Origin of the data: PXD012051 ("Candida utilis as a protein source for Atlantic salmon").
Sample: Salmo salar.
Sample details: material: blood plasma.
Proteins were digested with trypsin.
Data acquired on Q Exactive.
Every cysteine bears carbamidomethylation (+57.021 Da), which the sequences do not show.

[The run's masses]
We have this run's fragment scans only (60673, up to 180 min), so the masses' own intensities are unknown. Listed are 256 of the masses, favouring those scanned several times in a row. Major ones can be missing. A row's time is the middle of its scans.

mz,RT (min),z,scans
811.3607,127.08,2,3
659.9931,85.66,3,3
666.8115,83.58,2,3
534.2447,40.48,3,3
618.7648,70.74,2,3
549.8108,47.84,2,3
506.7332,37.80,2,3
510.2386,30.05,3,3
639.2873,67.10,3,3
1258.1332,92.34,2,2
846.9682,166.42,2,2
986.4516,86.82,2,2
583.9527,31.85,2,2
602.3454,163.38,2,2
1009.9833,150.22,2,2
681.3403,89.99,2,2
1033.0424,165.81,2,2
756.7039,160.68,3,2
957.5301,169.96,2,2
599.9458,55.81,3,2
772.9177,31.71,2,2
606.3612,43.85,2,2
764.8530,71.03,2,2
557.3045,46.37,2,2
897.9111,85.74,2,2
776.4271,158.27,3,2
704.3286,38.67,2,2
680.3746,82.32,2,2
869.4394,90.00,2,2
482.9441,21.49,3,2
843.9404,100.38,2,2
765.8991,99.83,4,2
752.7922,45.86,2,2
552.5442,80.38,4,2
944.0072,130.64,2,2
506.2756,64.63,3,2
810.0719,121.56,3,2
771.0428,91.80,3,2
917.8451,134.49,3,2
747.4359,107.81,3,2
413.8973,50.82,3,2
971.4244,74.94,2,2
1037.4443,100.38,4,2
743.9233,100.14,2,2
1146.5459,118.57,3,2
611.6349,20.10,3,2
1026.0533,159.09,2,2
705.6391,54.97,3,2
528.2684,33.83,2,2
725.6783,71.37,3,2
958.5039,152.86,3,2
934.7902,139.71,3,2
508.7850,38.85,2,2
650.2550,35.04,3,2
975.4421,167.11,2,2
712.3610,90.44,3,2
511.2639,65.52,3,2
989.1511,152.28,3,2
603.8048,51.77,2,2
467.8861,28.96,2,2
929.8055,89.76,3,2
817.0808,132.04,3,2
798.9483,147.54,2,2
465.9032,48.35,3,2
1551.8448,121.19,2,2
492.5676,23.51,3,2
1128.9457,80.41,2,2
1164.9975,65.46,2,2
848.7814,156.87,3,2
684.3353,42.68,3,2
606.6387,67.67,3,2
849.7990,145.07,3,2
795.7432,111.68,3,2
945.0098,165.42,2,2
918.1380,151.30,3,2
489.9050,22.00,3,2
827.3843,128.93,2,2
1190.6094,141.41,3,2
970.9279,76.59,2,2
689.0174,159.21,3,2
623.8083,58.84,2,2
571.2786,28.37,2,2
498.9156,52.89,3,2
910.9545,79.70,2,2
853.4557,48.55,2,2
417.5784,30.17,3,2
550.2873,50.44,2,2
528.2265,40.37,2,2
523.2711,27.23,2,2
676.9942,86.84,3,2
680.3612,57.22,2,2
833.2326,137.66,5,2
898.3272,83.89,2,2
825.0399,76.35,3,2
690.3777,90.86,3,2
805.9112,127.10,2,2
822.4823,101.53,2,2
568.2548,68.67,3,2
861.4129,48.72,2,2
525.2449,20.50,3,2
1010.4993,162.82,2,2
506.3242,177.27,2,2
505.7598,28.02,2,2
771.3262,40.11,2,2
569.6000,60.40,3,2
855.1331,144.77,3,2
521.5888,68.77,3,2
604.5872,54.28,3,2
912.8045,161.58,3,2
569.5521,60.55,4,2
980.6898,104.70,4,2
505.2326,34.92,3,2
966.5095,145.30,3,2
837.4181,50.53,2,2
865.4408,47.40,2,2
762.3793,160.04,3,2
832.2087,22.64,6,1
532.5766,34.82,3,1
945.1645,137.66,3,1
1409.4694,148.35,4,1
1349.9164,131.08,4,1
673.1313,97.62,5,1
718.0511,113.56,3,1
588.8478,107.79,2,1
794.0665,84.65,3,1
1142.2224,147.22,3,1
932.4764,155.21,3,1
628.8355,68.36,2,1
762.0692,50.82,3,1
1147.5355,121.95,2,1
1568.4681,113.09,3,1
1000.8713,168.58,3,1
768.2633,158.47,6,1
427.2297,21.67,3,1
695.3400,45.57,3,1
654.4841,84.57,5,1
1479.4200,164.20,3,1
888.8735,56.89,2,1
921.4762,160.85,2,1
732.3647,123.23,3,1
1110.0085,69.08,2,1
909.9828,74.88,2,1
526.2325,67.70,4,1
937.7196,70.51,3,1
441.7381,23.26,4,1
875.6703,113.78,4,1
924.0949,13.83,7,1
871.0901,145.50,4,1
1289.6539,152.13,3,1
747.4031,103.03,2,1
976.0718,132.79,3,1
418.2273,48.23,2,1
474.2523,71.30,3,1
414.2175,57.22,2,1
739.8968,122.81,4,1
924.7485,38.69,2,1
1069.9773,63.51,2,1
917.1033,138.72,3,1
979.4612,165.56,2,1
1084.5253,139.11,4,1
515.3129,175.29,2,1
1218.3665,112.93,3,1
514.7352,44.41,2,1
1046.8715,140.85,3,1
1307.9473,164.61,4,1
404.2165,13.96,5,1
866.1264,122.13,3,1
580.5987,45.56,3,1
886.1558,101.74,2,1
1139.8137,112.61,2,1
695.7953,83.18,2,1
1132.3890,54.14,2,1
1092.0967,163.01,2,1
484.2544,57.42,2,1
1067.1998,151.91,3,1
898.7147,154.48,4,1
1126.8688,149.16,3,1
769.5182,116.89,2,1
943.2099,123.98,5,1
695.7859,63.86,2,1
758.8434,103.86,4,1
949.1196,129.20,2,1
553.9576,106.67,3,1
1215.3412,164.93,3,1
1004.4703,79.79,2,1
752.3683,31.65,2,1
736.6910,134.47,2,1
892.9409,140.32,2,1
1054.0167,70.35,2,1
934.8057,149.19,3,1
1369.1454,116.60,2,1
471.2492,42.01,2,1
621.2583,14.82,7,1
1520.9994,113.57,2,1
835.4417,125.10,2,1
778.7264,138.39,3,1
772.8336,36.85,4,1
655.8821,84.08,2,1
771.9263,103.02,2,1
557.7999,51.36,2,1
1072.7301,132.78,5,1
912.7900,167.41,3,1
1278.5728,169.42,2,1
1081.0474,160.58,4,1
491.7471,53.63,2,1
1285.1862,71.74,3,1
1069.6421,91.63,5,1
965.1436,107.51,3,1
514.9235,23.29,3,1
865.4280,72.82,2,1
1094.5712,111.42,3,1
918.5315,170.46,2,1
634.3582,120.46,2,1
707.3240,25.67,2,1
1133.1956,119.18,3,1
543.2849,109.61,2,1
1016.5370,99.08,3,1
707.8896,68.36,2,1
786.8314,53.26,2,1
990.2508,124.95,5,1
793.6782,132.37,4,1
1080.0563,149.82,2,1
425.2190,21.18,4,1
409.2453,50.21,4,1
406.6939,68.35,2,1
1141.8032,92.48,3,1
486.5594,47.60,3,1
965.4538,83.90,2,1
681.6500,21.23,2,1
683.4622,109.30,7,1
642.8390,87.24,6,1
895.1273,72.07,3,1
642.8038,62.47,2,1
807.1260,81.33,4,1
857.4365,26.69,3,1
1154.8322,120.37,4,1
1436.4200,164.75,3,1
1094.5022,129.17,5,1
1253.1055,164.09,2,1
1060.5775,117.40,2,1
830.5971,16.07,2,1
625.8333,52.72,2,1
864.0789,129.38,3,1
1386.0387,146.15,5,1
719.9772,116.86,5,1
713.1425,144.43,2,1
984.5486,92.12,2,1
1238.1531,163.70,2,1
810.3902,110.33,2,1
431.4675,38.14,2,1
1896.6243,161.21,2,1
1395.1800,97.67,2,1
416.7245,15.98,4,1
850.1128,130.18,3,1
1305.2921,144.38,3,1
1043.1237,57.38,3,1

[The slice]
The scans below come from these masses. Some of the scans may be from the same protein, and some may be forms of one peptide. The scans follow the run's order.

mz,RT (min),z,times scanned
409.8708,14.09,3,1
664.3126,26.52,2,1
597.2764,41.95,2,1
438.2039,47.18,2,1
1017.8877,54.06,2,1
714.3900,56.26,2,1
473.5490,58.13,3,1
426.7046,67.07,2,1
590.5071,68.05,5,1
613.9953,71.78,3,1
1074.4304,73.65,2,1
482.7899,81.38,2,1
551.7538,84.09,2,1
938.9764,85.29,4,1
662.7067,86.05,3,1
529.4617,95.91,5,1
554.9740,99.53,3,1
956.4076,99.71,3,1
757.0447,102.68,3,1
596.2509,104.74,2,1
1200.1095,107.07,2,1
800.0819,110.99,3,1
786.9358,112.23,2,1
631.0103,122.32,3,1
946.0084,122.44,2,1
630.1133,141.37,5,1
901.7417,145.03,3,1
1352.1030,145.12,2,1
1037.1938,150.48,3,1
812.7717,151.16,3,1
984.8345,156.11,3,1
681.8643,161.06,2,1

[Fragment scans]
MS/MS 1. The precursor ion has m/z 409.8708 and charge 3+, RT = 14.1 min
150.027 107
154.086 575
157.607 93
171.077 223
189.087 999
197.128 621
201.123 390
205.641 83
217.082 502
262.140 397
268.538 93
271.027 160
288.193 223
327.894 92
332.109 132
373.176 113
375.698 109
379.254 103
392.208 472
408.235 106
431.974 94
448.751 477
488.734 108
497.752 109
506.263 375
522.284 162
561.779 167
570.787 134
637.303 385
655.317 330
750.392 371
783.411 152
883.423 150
Potential peptides:
1. SEDLHRVEDK | 99%
Labelled peaks: a2 = 189.087, b2 = 217.082, y2 = 262.140, b3 = 332.109, y3-H2O = 373.176, y6^2+ = 392.208, y7^2+ = 448.751, y8-NH3^2+ = 497.752, y8^2+ = 506.263, y9-H2O^2+ = 561.779, y9^2+ = 570.787, y6 = 783.411

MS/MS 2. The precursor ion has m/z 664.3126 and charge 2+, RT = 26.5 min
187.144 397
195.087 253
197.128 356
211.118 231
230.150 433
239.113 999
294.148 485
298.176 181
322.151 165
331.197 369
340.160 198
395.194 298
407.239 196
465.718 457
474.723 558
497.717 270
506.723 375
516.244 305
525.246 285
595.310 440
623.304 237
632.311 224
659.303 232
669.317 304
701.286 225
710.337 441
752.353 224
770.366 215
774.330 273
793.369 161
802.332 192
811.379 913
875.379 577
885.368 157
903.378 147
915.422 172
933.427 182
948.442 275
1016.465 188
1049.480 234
Potential peptides:
1. LTTHTDTYTM[+15.9949]K | 99%
Labelled peaks: a2 = 187.144, b2-H2O = 197.128, y2-CH4SO = 230.150, y2 = 294.148, b3-H2O = 298.176, internal-TTH-H2O = 322.151, y3-CH4SO = 331.197, internal-TTH = 340.160, y3 = 395.194, y8-CH4SO^2+ = 474.723, y8-H2O^2+ = 497.717, y8^2+ = 506.723, y5-CH4SO = 595.310, precursor-CH4SO^2+ = 632.311, y5 = 659.303, b6 = 669.317, y6-CH4SO = 710.337, b7-H2O = 752.353, b7 = 770.366, y6 = 774.330, y7-CH4SO = 811.379, y7 = 875.379, b8-H2O = 915.422, b8 = 933.427, y8-CH4SO = 948.442, b9-H2O = 1016.465, y9-CH4SO = 1049.480

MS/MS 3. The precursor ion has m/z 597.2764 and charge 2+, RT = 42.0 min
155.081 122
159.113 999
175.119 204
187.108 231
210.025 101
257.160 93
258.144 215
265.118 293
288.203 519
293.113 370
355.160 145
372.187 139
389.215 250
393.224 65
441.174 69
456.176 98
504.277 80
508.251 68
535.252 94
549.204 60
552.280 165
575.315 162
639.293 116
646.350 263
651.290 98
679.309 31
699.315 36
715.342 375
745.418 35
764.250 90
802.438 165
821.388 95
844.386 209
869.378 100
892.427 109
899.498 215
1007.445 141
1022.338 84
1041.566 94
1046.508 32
Potential peptides:
1. SVYEYYNQK | 99%
Labelled peaks: a2 = 159.113, b2 = 187.108, y2-H2O = 257.160, y2-NH3 = 258.144, internal-YE-CO = 265.118, internal-YE = 293.113, y3-NH3 = 372.187, y3 = 389.215, internal-YYN = 441.174, internal-YEY = 456.176, y4-NH3 = 535.252, y4 = 552.280, y5 = 715.342, y6 = 844.386, y7 = 1007.445

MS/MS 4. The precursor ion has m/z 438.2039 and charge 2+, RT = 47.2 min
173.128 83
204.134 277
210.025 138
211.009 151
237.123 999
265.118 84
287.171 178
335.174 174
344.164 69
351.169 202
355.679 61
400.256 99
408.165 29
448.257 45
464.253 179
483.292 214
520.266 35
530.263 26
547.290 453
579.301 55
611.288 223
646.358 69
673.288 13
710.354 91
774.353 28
Potential peptides:
1. TYM[+15.9949]IM[+15.9949]GK | 99%
Labelled peaks: y2 = 204.134, a2 = 237.123, b2 = 265.118, y3-CH4SO = 287.171, y3 = 351.169, y4-CH4SO = 400.256, y4 = 464.253, y5-CH4SO = 547.290, y5 = 611.288, y6-CH4SO = 710.354, y6 = 774.353

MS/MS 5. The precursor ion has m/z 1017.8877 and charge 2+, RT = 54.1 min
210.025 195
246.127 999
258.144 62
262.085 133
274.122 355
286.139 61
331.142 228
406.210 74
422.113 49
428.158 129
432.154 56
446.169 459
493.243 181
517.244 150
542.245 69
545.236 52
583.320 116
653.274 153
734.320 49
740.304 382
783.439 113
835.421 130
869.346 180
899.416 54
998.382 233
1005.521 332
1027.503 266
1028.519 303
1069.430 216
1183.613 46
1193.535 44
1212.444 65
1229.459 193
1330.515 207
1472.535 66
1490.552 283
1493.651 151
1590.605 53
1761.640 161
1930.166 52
Potential peptides:
1. CLGDVCTCAEESCSMQK | 99%
Labelled peaks: a2 = 246.127, y2-NH3 = 258.144, internal-CT = 262.085, b2 = 274.122, internal-LGD = 286.139, b3 = 331.142, y3 = 406.210, internal-CTC = 422.113, b4-H2O = 428.158, internal-GDVC = 432.154, b4 = 446.169, y4 = 493.243, a5 = 517.244, b5 = 545.236, y5 = 653.274, y6 = 740.304, y7 = 869.346, y8 = 998.382, y9 = 1069.430, y10-NH3 = 1212.444, y10 = 1229.459, y11 = 1330.515, y12-H2O = 1472.535, y12 = 1490.552, y15 = 1761.640

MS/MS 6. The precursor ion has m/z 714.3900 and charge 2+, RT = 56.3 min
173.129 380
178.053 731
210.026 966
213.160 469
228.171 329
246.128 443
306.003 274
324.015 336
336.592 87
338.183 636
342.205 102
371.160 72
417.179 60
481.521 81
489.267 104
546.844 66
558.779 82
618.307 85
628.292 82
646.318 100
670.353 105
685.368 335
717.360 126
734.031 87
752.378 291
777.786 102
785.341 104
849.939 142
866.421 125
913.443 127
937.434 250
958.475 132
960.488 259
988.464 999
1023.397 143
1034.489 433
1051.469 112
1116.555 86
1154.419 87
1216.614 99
Potential peptides:
1. LVVKPGTDEGVEGK | 80%
Labelled peaks: b2 = 213.160, y5 = 489.267, y11^2+ = 558.779, y6 = 618.307, y10 = 988.464, y11 = 1116.555

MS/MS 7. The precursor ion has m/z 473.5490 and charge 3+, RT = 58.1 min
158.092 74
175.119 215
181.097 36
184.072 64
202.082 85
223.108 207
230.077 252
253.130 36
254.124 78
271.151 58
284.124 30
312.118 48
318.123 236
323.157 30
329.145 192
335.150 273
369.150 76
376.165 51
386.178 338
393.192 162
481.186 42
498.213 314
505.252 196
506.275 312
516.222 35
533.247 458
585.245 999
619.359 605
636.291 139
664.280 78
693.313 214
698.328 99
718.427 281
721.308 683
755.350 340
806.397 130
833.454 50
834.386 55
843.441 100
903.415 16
Potential peptides:
1. NRDFMGLSYCR | 99%
Labelled peaks: y1-NH3 = 158.092, y1 = 175.119, b2-NH3 = 254.124, b2 = 271.151, y4-H2O^2+ = 284.124, y2-NH3 = 318.123, y2 = 335.150, b3-NH3 = 369.150, b3 = 386.178, y3-NH3 = 481.186, y3 = 498.213, a4 = 505.252, b4-NH3 = 516.222, b4 = 533.247, y4 = 585.245, a5 = 636.291, b5 = 664.280, a6 = 693.313, y5 = 698.328, b6 = 721.308, y6 = 755.350, a7 = 806.397, b7 = 834.386, b8-H2O = 903.415
Looks chimeric with: NDVLISMR (2+), giving b2 = 230.077, b3 = 329.145, y3 = 393.192, y4 = 506.275, y5 = 619.359, y6 = 718.427, y7 = 833.454

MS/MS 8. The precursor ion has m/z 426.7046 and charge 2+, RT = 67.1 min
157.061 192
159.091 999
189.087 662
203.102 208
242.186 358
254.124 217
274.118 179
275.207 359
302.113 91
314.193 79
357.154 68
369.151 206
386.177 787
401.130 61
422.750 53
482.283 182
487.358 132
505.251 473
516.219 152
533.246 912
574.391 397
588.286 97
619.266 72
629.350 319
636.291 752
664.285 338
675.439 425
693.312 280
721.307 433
Against scan 7, this peptide measures about 566.23 Da lighter. Recurring here: that scan's b3, b4, b5 and b6.
Potential peptides:
1. NRDFMGL | 95%
Labelled peaks: b2-NH3 = 254.124, b3-NH3 = 369.151, b3 = 386.177, a4 = 505.251, b4-NH3 = 516.219, b4 = 533.246, a5 = 636.291, b5 = 664.285, a6 = 693.312, b6 = 721.307

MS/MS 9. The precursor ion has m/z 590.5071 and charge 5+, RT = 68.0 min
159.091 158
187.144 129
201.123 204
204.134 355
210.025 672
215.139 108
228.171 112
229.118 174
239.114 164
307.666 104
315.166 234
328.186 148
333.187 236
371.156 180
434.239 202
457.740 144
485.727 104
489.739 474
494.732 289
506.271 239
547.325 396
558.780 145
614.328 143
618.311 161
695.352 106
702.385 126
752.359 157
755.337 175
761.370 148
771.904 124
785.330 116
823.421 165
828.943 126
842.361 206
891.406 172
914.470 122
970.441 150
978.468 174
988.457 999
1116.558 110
Potential peptides:
1. LTTHTDTYTMKIDLVVKPGTDEGVEGK | 90%
Labelled peaks: a2 = 187.144, internal-ID-CO = 201.123, y2 = 204.134, b2 = 215.139, internal-VK = 228.171, internal-ID = 229.118, internal-TH = 239.114, y3-H2O = 315.166, internal-DLV = 328.186, internal-PGTD = 371.156, y10-H2O^2+ = 485.727, y10^2+ = 494.732, y11^2+ = 558.780, y6 = 618.311, b7-H2O = 752.359, b13^2+ = 761.370, y15^2+ = 771.904, y9 = 891.406, y10-H2O = 970.441, y10 = 988.457, y11 = 1116.558

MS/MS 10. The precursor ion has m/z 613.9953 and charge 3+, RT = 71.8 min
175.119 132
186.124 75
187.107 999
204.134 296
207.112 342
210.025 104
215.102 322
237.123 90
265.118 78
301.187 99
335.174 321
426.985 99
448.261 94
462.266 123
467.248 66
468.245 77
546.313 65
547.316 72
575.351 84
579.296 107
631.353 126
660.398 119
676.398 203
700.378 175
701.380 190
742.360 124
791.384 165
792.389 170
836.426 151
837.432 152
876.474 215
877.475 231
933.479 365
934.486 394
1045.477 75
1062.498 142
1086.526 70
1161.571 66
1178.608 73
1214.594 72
Potential peptides:
1. DVLGLKQDKTYMIMGK | 99%
Labelled peaks: y2-H2O = 186.124, a2 = 187.107, y2 = 204.134, b2 = 215.102, y3 = 335.174, y4 = 448.261, y5 = 579.296, b11^2+ = 631.353, y6 = 742.360, y9 = 1086.526, y10 = 1214.594
Looks chimeric with: YTRPICIPCTISSIR (3+), giving y1 = 175.119, b2 = 265.118, y4 = 462.266, y5 = 575.351, y6 = 676.398, b6 = 791.384, y7 = 836.426, y8 = 933.479

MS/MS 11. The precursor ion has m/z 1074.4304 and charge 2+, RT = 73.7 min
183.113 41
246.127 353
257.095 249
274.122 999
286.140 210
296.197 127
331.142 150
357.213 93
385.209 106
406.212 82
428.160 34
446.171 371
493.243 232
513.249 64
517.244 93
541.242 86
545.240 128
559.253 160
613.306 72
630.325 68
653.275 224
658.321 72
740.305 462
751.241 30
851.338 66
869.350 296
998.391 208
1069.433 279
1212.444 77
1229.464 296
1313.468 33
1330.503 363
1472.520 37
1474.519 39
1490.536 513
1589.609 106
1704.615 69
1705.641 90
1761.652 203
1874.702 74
Relative to scan 5, this peptide measures about 113.09 Da heavier. Shared peaks include scan 5's y6, y7, y8, y9, y10, y11, y12 and y15. Moved by the same mass: that scan's b4 to 559.253 (b5 here), b5 to 658.321 (b6 here).
Potential peptides:
1. LCLGDVCTCAEESCSMQK | 99%
Labelled peaks: a2 = 246.127, b2 = 274.122, internal-LGD = 286.140, internal-CLG = 331.142, internal-LGDV = 385.209, y3 = 406.212, internal-CLGD = 446.171, y4 = 493.243, b5-H2O = 541.242, b5 = 559.253, a6 = 630.325, y5 = 653.275, b6 = 658.321, y6 = 740.305, y7-H2O = 851.338, y7 = 869.350, y8 = 998.391, y9 = 1069.433, y10-NH3 = 1212.444, y10 = 1229.464, y11-NH3 = 1313.468, y11 = 1330.503, y12-H2O = 1472.520, y12 = 1490.536, y13 = 1589.609, y14 = 1704.615, y15 = 1761.652

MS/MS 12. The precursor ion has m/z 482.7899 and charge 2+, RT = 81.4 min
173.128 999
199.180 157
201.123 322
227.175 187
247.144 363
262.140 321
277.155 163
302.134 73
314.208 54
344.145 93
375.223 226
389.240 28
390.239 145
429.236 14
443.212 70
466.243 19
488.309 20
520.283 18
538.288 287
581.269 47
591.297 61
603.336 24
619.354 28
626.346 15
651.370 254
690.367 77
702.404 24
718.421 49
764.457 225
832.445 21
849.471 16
Potential peptides:
1. SLILYLDK | 99%
Labelled peaks: a2 = 173.128, internal-LI-CO = 199.180, b2 = 201.123, internal-LI = 227.175, y2 = 262.140, internal-LY = 277.155, b3 = 314.208, y3 = 375.223, internal-ILY = 390.239, y4 = 538.288, y5 = 651.370, y6 = 764.457

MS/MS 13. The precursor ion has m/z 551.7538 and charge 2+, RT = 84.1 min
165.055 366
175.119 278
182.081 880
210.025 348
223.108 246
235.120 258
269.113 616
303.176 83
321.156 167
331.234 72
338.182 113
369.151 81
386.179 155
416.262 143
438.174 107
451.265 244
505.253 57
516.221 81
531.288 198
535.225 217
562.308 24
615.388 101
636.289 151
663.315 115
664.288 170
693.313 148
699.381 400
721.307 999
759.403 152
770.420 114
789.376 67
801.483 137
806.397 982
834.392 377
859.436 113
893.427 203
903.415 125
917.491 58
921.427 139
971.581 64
Compared with scan 8, this peptide measures about 250.10 Da heavier. Recurring here: scan 8's b3, b5 and b6.
Potential peptides:
1. NRDFMGLSY | 99%
Labelled peaks: y1 = 182.081, y2 = 269.113, b3-NH3 = 369.151, b3 = 386.179, b4-NH3 = 516.221, a5 = 636.289, b5 = 664.288, a6 = 693.313, b6 = 721.307, a7 = 806.397, b7 = 834.392, a8 = 893.427, b8-H2O = 903.415, b8 = 921.427

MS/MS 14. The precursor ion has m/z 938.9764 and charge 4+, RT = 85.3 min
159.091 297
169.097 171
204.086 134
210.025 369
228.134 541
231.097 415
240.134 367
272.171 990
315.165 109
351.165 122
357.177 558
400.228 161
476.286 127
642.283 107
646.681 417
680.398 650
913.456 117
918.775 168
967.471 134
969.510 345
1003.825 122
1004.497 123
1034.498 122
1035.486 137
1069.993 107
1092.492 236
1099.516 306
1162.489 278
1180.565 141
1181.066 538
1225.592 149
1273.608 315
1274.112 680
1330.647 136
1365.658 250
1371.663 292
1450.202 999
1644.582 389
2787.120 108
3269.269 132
Potential peptides:
1. VQEVGVLQPAAISVYEYYNQKHCVKFYHPQR as its M+2 isotope | 75%
2. VQEVGVLQPAAISVYEYYN[+0.9840]QKHCVKFYHPQR as its M+1 isotope | 10%
Labelled peaks under the best match: b2 = 228.134, internal-PAA = 240.134, b3 = 357.177, y3 = 400.228, y15^2+ = 1034.498, y17^2+ = 1180.565, y17^2+ M+1 = 1181.066, y19^2+ = 1273.608, y19^2+ M+1 = 1274.112, b23-NH3^2+ = 1330.647, y21^2+ = 1365.658, y10 = 1371.663

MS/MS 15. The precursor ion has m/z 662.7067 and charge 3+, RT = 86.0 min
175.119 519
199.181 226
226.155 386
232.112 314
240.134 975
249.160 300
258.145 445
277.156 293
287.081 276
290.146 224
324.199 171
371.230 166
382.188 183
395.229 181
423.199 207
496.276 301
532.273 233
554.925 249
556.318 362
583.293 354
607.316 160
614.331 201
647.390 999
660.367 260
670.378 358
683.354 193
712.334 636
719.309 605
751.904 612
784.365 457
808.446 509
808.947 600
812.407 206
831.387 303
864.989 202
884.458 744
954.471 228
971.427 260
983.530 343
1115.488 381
Potential peptides:
1. GSLILYLDKVSHKLEDR | 99%
Labelled peaks: y1 = 175.119, b3-H2O = 240.134, internal-LY-CO = 249.160, b3 = 258.145, internal-LY = 277.156, y2 = 290.146, b4 = 371.230, y4 = 532.273, y9^2+ = 556.318, y5 = 660.367, y11^2+ = 670.378, y12^2+ = 751.904, y13^2+ = 808.446, y13^2+ M+1 = 808.947, y14^2+ = 864.989, y7 = 884.458, y8 = 983.530

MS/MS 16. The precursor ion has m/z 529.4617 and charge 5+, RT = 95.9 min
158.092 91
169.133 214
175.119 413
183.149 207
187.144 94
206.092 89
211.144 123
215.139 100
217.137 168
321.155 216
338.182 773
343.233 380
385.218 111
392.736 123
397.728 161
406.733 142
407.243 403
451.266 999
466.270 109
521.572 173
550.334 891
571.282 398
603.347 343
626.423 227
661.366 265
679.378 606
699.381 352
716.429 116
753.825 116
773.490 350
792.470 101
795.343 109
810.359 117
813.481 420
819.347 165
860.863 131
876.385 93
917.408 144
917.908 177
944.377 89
Potential peptides:
1. MDKTSHEDAKESFMLTIEVLYR | 90%
Labelled peaks: y1-NH3 = 158.092, y1 = 175.119, internal-LT-CO = 187.144, internal-LT = 215.139, y2-NH3 = 321.155, y2 = 338.182, y3 = 451.266, y4 = 550.334, y5-H2O = 661.366, y5 = 679.378, b13^2+ = 753.825, b14^2+ = 819.347, b16-H2O^2+ = 917.408, b16-NH3^2+ = 917.908, b8 = 944.377

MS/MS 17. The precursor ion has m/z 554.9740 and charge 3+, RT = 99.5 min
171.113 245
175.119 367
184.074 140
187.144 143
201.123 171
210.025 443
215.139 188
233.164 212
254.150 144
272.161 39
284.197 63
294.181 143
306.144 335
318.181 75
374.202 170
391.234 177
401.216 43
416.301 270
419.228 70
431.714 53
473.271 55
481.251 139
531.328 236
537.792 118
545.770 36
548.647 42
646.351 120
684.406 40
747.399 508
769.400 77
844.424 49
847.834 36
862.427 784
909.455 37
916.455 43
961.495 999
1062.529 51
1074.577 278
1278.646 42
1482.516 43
Potential peptides:
1. GLLTGFIVDTDDLKR | 99%
Labelled peaks: b2 = 171.113, y1 = 175.119, internal-LT-CO = 187.144, internal-LT = 215.139, internal-LTG-H2O = 254.150, internal-LTG = 272.161, b3 = 284.197, internal-TGF = 306.144, internal-GFI = 318.181, y6^2+ = 374.202, y3 = 416.301, internal-LTGF = 419.228, y7^2+ = 431.714, y8^2+ = 481.251, y4 = 531.328, y9^2+ = 537.792, y5 = 646.351, b7-H2O = 684.406, y6 = 747.399, y7 = 862.427, y8 = 961.495, y9 = 1074.577

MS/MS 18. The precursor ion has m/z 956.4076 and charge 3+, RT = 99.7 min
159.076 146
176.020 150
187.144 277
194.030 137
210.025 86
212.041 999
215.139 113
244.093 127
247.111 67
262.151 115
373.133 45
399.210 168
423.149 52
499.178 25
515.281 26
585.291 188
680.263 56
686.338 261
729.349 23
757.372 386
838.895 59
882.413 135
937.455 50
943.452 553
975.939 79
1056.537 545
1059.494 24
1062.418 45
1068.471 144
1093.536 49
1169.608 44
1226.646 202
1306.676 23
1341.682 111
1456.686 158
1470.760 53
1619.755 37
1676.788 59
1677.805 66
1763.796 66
Potential peptides: unknown

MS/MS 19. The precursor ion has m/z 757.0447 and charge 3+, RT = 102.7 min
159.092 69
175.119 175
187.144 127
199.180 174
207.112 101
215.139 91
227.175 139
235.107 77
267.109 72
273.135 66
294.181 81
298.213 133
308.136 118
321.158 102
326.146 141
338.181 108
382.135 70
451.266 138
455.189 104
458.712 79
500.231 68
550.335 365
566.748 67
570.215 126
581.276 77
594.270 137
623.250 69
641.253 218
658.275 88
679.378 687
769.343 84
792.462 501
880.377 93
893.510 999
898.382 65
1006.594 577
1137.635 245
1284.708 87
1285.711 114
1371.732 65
Relative to scan 16, this peptide measures about 374.16 Da lighter. Recurring here: that scan's y1, y2, y3, y4 and y5. Shifted by that mass, divided by the ion's charge: scan 16's b8 to 570.215 (b5 here), b13^2+ to 566.748 (b10^2+ here).
Potential peptides:
1. TSHEDAKESFMLTIEVLYR | 99%
Labelled peaks: y1 = 175.119, internal-LT-CO = 187.144, internal-SF-CO = 207.112, internal-LT = 215.139, internal-SF = 235.107, internal-HE = 267.109, b3-H2O = 308.136, y2-NH3 = 321.158, b3 = 326.146, y2 = 338.181, internal-HED = 382.135, y3 = 451.266, b4 = 455.189, y4 = 550.335, b10^2+ = 566.748, b5 = 570.215, b6 = 641.253, y5 = 679.378, b7 = 769.343, y6 = 792.462, b8-H2O = 880.377, y7 = 893.510, b8 = 898.382, y8 = 1006.594, y9 = 1137.635, y10 = 1284.708, y10 M+1 = 1285.711, y11 = 1371.732

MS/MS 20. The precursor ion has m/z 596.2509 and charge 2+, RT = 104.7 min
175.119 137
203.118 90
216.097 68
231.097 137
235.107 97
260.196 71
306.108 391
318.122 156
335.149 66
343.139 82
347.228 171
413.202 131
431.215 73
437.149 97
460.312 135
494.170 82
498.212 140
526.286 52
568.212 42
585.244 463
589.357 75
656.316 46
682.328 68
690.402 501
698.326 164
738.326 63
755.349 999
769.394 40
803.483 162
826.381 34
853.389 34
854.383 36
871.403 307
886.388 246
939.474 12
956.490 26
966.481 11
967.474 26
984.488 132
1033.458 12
Compared with scan 7, the neutral mass is about 227.14 Da lighter. Shared peaks include that scan's y1, y2, y3, y4, y5 and y6. Moved by the same mass: scan 7's b4 to 306.108 (b2 here), b5 to 437.149 (b3 here), b6 to 494.170 (b4 here).
Potential peptides:
1. [+43.0058]-DFMGLSYCR | 90%
Labelled peaks: y1 = 175.119, b2 = 306.108, y2-NH3 = 318.122, y2 = 335.149, b3 = 437.149, b4 = 494.170, y3 = 498.212, y4-NH3 = 568.212, y4 = 585.244, y5 = 698.326, y6-NH3 = 738.326, y6 = 755.349, y7 = 886.388, y8 = 1033.458

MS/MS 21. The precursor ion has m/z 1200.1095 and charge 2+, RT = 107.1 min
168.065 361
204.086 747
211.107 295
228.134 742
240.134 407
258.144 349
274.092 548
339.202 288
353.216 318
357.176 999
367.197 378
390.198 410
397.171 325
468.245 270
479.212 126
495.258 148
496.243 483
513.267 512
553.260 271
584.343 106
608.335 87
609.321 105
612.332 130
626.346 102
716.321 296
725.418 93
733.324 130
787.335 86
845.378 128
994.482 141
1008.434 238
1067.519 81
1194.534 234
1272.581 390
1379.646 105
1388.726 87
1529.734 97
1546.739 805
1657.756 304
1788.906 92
Potential peptides:
1. VQEVGVLQPAAISVYEYYN[+0.9840]QK | 55%
2. VQEVGVLQPAAISVYEYYNQ[+0.9840]K | 45%
Labelled peaks under the best match: b2-NH3 = 211.107, b2 = 228.134, internal-PAA = 240.134, y2-NH3 = 258.144, internal-LQP = 339.202, internal-PAAI = 353.216, b3 = 357.176, y3 = 390.198, internal-SVYE = 479.212, b5-H2O = 495.258, b5-NH3 = 496.243, b5 = 513.267, y4 = 553.260, a6 = 584.343, b6 = 612.332, y5 = 716.321, b7 = 725.418, y7 = 1008.434, y9 = 1194.534, y13 = 1546.739

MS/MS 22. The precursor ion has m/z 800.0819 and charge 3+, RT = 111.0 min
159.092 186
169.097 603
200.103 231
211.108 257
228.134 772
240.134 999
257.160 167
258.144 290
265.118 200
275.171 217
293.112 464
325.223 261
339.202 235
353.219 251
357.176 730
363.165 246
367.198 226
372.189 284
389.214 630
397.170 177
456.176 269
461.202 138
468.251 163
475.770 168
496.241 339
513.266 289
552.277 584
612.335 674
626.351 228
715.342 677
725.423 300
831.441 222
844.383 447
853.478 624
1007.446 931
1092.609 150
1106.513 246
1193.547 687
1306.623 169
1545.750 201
Relative to scan 3, the neutral mass is about 1204.69 Da heavier. Recurring here: scan 3's y3, y4, y5, y6 and y7.
Potential peptides:
1. VQEVGVLQPAAISVYEYYNQK | 99%
Labelled peaks: internal-PA = 169.097, b2-NH3 = 211.108, b2 = 228.134, internal-PAA = 240.134, y2-H2O = 257.160, y2-NH3 = 258.144, internal-YE-CO = 265.118, y2 = 275.171, internal-YE = 293.112, internal-LQP = 339.202, internal-PAAI = 353.219, b3 = 357.176, y3-NH3 = 372.189, y3 = 389.214, internal-YEY = 456.176, b5-NH3 = 496.241, b5 = 513.266, y4 = 552.277, b6 = 612.335, y5 = 715.342, b7 = 725.423, y6 = 844.383, b8 = 853.478, y7 = 1007.446, b11 = 1092.609, y8 = 1106.513, y9 = 1193.547, y10 = 1306.623, y13 = 1545.750

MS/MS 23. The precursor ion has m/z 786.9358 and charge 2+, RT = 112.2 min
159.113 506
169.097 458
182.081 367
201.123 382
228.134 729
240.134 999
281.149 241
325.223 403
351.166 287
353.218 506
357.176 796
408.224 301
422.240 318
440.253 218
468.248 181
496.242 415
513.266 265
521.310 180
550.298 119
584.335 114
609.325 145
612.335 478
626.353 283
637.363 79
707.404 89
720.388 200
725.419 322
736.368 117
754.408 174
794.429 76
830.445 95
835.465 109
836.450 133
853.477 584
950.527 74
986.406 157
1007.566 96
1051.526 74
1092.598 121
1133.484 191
Relative to scan 22, this peptide measures about 825.37 Da lighter. The peaks in common include that scan's b2, b3, b5, b6, b7, b8 and b11. Moved by the same mass: that scan's y7 to 182.081 (y1 here), y8 to 281.149 (y2 here), y13 to 720.388 (y7 here).
Potential peptides:
1. VQEVGVLQPAAISVY | 99%
Labelled peaks: internal-PA = 169.097, y1 = 182.081, internal-IS = 201.123, b2 = 228.134, internal-PAA = 240.134, y2 = 281.149, internal-PAAI = 353.218, b3 = 357.176, internal-PAAIS = 440.253, b5-NH3 = 496.242, b5 = 513.266, a6 = 584.335, b6 = 612.335, b7-H2O = 707.404, y7 = 720.388, b7 = 725.419, y8-H2O = 830.445, b8-H2O = 835.465, b8-NH3 = 836.450, b8 = 853.477, b9 = 950.527, b11 = 1092.598

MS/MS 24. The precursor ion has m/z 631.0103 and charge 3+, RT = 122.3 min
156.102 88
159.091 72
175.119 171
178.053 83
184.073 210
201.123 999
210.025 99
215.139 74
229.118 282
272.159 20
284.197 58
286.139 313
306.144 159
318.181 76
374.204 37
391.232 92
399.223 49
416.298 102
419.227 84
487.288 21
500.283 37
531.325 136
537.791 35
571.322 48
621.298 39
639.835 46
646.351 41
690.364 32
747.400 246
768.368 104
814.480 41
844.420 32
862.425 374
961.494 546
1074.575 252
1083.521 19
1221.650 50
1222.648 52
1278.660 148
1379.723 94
Relative to scan 17, the neutral mass is about 228.11 Da heavier. Recurring here: that scan's y4, y5, y6, y6^2+, y7, y8, y9 and y9^2+. Shifted by that mass: that scan's b2 to 399.223 (b4 here).
Potential peptides:
1. DIGLLTGFIVDTDDLKR | 99%
Labelled peaks: y1 = 175.119, a2 = 201.123, internal-LT = 215.139, b2 = 229.118, internal-LTG = 272.159, internal-IGL = 284.197, b3 = 286.139, internal-TGF = 306.144, internal-GFI = 318.181, y6^2+ = 374.204, b4 = 399.223, y3 = 416.298, internal-LTGF = 419.227, y4 = 531.325, y9^2+ = 537.791, y11^2+ = 639.835, y5 = 646.351, y12^2+ = 690.364, y6 = 747.400, y7-H2O = 844.420, y7 = 862.425, y8 = 961.494, y9 = 1074.575, y10 = 1221.650, y10 M+1 = 1222.648, y11 = 1278.660, y12 = 1379.723

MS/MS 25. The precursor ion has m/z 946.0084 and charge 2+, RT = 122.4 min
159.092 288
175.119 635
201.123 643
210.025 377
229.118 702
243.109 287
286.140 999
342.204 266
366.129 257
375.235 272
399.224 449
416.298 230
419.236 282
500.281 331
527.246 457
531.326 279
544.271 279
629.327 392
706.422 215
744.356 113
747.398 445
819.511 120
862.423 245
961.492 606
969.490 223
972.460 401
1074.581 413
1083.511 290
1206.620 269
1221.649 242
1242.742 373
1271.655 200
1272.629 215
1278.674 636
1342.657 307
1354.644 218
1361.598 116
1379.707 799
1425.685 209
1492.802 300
Same neutral mass as scan 24, at another charge and at about the same time. The peaks in common include that scan's y4, y6, y7, y8, y9, y10, y11 and y12.
Potential peptides:
1. DIGLLTGFIVDTDDLKR | 99%
Labelled peaks: y1 = 175.119, a2 = 201.123, b2 = 229.118, b3 = 286.140, b4 = 399.224, y3 = 416.298, y4 = 531.326, y5-NH3 = 629.327, y6 = 747.398, y7 = 862.423, y8 = 961.492, y9 = 1074.581, y10 = 1221.649, y11 = 1278.674, y12 = 1379.707, y13 = 1492.802

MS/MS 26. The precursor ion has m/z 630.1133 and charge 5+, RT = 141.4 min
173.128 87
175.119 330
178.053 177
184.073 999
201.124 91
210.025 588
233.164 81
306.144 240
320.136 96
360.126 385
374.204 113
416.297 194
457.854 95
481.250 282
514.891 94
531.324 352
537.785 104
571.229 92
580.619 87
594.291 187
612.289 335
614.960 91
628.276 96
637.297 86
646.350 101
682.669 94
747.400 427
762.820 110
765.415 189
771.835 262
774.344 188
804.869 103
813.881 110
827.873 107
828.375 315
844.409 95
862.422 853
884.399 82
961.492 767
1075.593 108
Potential peptides:
1. NSERDATMSILDIGLLTGFIVDTDDLKR with a calcium ion in place of two protons (+37.947 Da) (unlocalised) | 40%
Labelled peaks: internal-SI-CO = 173.128, y1 = 175.119, b2-H2O = 184.073, internal-SI = 201.124, internal-TGF = 306.144, y6^2+ = 374.204, y3 = 416.297, y8^2+ = 481.250, y4 = 531.324, y9^2+ = 537.785, y5 = 646.350, y6 = 747.400, b14-NH3^2+ = 762.820, b7 = 774.344, b15^2+ = 827.873, y7-H2O = 844.409, y7 = 862.422, b16^2+ = 884.399, y8 = 961.492

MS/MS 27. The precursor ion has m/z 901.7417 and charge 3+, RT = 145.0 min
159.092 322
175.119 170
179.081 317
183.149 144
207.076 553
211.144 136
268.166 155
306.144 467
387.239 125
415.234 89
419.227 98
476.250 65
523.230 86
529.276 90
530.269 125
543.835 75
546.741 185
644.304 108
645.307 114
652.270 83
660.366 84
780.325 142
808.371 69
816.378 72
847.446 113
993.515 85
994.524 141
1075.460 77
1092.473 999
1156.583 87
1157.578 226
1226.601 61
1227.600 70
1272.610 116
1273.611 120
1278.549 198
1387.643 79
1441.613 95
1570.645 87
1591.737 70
Potential peptides:
1. [+43.0058]-YVLGEQTWIEYWPSQQECTSR | 90%
Labelled peaks: W immonium = 159.092, y1 = 175.119, a1 = 179.081, b1 = 207.076, b2 = 306.144, b3 = 419.227, b4 = 476.250, y4 = 523.230, internal-QTWI = 529.276, y9^2+ = 546.741, y5 = 652.270, y6 = 780.325, b7-H2O = 816.378, y9 = 1092.473, y10 = 1278.549, y11 = 1441.613, y12 = 1570.645

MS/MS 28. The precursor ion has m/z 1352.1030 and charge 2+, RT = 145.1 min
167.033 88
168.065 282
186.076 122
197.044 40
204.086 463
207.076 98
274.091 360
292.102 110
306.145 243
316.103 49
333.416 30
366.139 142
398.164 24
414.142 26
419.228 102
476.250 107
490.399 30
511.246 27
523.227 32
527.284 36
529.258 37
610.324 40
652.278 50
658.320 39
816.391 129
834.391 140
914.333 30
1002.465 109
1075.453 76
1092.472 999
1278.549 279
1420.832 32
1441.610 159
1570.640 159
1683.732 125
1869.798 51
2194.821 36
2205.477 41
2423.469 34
Same neutral mass as scan 27, in a different charge state and at about the same time. Shared peaks include that scan's b3, b4, y4, y5, y9, y10, y11 and y12.
Potential peptides:
1. [+43.0058]-YVLGEQTWIEYWPSQQECTSR | 90%
Labelled peaks: b1 = 207.076, b2 = 306.145, b3 = 419.228, b4 = 476.250, y4 = 523.227, y5 = 652.278, b7-H2O = 816.391, b7 = 834.391, b8-H2O = 1002.465, y9-NH3 = 1075.453, y9 = 1092.472, y10 = 1278.549, y11 = 1441.610, y12 = 1570.640, y13 = 1683.732, y14 = 1869.798

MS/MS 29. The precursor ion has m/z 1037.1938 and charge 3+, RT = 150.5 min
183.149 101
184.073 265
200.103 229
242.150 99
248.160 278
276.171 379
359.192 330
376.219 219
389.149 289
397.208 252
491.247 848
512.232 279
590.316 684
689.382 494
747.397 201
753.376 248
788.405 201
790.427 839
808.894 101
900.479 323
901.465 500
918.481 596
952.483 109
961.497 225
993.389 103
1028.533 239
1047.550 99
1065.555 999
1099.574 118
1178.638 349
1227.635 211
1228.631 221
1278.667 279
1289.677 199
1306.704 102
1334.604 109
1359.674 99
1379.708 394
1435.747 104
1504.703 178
Relative to scan 24, this peptide measures about 1218.55 Da heavier. The peaks in common include scan 24's y6, y8, y11 and y12. Moved by the same mass: that scan's b3 to 1504.703 (b14 here).
Potential peptides:
1. N[+0.9840]SERDATMSILDIGLLTGFIVDTDDLKR | 70%
Labelled peaks: y6 = 747.397, y8 = 961.497, b9 = 993.389, y11 = 1278.667, b12 = 1334.604, y12 = 1379.708, b14 = 1504.703

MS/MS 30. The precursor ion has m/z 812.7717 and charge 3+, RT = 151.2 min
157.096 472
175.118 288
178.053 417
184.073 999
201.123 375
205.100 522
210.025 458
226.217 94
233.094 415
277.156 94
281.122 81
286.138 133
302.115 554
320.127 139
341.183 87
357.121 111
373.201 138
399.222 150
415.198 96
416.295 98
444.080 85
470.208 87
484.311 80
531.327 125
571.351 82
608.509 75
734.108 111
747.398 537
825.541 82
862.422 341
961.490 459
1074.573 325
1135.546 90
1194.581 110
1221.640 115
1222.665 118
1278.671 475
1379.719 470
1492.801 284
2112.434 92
Relative to scan 24, this peptide measures about 545.28 Da heavier. Recurring here: that scan's y4, y6, y7, y8, y9, y10, y11 and y12.
Potential peptides:
1. TMSILDIGLLTGFIVDTDDLKR | 99%
Labelled peaks: y1 = 175.118, internal-SI = 201.123, a2 = 205.100, b2 = 233.094, internal-DIG = 286.138, b3-H2O = 302.115, b3 = 320.127, internal-LDIG = 399.222, b4-H2O = 415.198, y3 = 416.295, y4 = 531.327, y6 = 747.398, y7 = 862.422, y8 = 961.490, y9 = 1074.573, y10 = 1221.640, y11 = 1278.671, y12 = 1379.719, y13 = 1492.801

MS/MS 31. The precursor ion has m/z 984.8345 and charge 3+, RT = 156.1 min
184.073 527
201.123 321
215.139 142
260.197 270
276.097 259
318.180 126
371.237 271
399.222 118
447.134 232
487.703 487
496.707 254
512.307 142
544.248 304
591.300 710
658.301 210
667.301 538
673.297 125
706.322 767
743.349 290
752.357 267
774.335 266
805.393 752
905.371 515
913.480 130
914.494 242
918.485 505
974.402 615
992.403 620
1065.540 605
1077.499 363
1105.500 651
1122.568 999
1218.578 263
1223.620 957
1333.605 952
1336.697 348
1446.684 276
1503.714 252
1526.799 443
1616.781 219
Potential peptides:
1. NSERDATMSILDIGLLTGFIVDTDDLK | 99%
Labelled peaks: b2-H2O = 184.073, internal-SI = 201.123, internal-LT = 215.139, y2 = 260.197, internal-GFI = 318.180, internal-LDIG = 399.222, internal-DTDD = 447.134, b9-H2O^2+ = 487.703, b9^2+ = 496.707, b10-H2O^2+ = 544.248, y5 = 591.300, b12-H2O^2+ = 658.301, b12^2+ = 667.301, b6 = 673.297, y6 = 706.322, b14-H2O^2+ = 743.349, b14^2+ = 752.357, b7 = 774.335, y7 = 805.393, b8 = 905.371, y8 = 918.485, b9-H2O = 974.402, b9 = 992.403, y9 = 1065.540, a10 = 1077.499, b10 = 1105.500, y10 = 1122.568, b11 = 1218.578, y11 = 1223.620, b12 = 1333.605, y12 = 1336.697, b13 = 1446.684, b14 = 1503.714, b15 = 1616.781

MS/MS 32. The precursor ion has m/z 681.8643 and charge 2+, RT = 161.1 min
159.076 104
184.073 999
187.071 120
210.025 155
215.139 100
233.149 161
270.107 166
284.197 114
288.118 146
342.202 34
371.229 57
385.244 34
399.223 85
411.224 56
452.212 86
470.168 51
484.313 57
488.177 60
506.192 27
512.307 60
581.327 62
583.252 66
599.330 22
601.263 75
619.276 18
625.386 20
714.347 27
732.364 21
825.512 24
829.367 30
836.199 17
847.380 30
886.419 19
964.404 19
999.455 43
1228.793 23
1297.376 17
Potential peptides:
1. DATMSILDIGLLT | 99%
Labelled peaks: a2 = 159.076, b2 = 187.071, y2-H2O = 215.139, y2 = 233.149, b3-H2O = 270.107, internal-IGL = 284.197, b3 = 288.118, internal-ILD = 342.202, y4-H2O = 385.244, internal-LDIG = 399.223, b5-H2O = 488.177, b5 = 506.192, b6-H2O = 601.263, b6 = 619.276, b7-H2O = 714.347, b7 = 732.364, b8-H2O = 829.367, b8 = 847.380

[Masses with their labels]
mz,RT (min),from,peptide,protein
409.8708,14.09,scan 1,SEDLHRVEDK,Complement C3 (A0A1S3QRL5)
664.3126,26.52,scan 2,LTTHTDTYTM[+15.9949]K,Complement C3 (A0A1S3QRL5)
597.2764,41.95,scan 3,SVYEYYNQK,Complement C3 (A0A1S3QRL5)
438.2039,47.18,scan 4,TYM[+15.9949]IM[+15.9949]GK,Complement C3 (A0A1S3QRL5)
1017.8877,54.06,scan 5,CLGDVCTCAEESCSMQK,Complement C3 (A0A1S3QRL5)
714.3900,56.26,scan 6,LVVKPGTDEGVEGK (uncertain),"Complement C3 (A0A1S3QRL5), if the peptide is right"
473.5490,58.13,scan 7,NRDFMGLSYCR,Complement C3 (A0A1S3QRL5)
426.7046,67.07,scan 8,NRDFMGL,Complement C3 (A0A1S3QRL5)
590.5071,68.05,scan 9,LTTHTDTYTMKIDLVVKPGTDEGVEGK,Complement C3 (A0A1S3QRL5)
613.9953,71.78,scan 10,DVLGLKQDKTYMIMGK,Complement C3 (A0A1S3QRL5)
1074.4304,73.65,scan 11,LCLGDVCTCAEESCSMQK,Complement C3 (A0A1S3QRL5)
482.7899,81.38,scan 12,SLILYLDK,Complement C3 (A0A1S3QRL5)
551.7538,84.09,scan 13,NRDFMGLSY,Complement C3 (A0A1S3QRL5)
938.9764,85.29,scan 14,VQEVGVLQPAAISVYEYYNQKHCVKFYHPQR as its M+2 isotope (uncertain),"Complement C3 (A0A1S3QRL5), if the peptide is right"
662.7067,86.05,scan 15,GSLILYLDKVSHKLEDR,Complement C3 (A0A1S3QRL5)
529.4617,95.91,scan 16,MDKTSHEDAKESFMLTIEVLYR,Complement C3 (A0A1S3QRL5)
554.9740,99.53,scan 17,GLLTGFIVDTDDLKR,Complement C3 (A0A1S3QRL5)
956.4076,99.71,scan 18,no label,-
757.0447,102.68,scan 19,TSHEDAKESFMLTIEVLYR,Complement C3 (A0A1S3QRL5)
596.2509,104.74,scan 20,[+43.0058]-DFMGLSYCR,Complement C3 (A0A1S3QRL5)
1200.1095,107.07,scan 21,VQEVGVLQPAAISVYEYYN[+0.9840]QK (site uncertain),Complement C3 (A0A1S3QRL5)
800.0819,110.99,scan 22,VQEVGVLQPAAISVYEYYNQK,Complement C3 (A0A1S3QRL5)
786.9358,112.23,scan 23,VQEVGVLQPAAISVY,Complement C3 (A0A1S3QRL5)
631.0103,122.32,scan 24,DIGLLTGFIVDTDDLKR,Complement C3 (A0A1S3QRL5)
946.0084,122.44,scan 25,DIGLLTGFIVDTDDLKR,Complement C3 (A0A1S3QRL5)
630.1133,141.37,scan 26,"NSERDATMSILDIGLLTGFIVDTDDLKR, carrying a calcium ion in place of two protons (+37.947 Da) at an undetermined site (only a guess)","Complement C3 (A0A1S3QRL5), if the peptide is right"
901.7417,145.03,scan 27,[+43.0058]-YVLGEQTWIEYWPSQQECTSR,Complement C3 (A0A1S3QRL5)
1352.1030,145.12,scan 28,[+43.0058]-YVLGEQTWIEYWPSQQECTSR,Complement C3 (A0A1S3QRL5)
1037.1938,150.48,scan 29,N[+0.9840]SERDATMSILDIGLLTGFIVDTDDLKR (uncertain),"Complement C3 (A0A1S3QRL5), if the peptide is right"
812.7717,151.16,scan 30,TMSILDIGLLTGFIVDTDDLKR,Complement C3 (A0A1S3QRL5)
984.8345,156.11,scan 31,NSERDATMSILDIGLLTGFIVDTDDLK,Complement C3 (A0A1S3QRL5)
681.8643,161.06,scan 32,DATMSILDIGLLT,Complement C3 (A0A1S3QRL5)

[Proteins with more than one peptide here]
- Scans 1, 2, 3, 4, 5, 7, 8, 9, 10, 11, 12, 13, 15, 16, 17, 19, 20, 21, 22, 23, 24, 25, 27, 28, 30, 31 and 32: 24 peptides of Complement C3 (LOC106595495, A0A1S3QRL5). These scans cover residues 1371-1420, 1442-1458, 1466-1486, 1504-1521, 1551-1614 and 1621-1641 of its 1664 residues. Scans 6, 14, 26 and 29 may belong here too.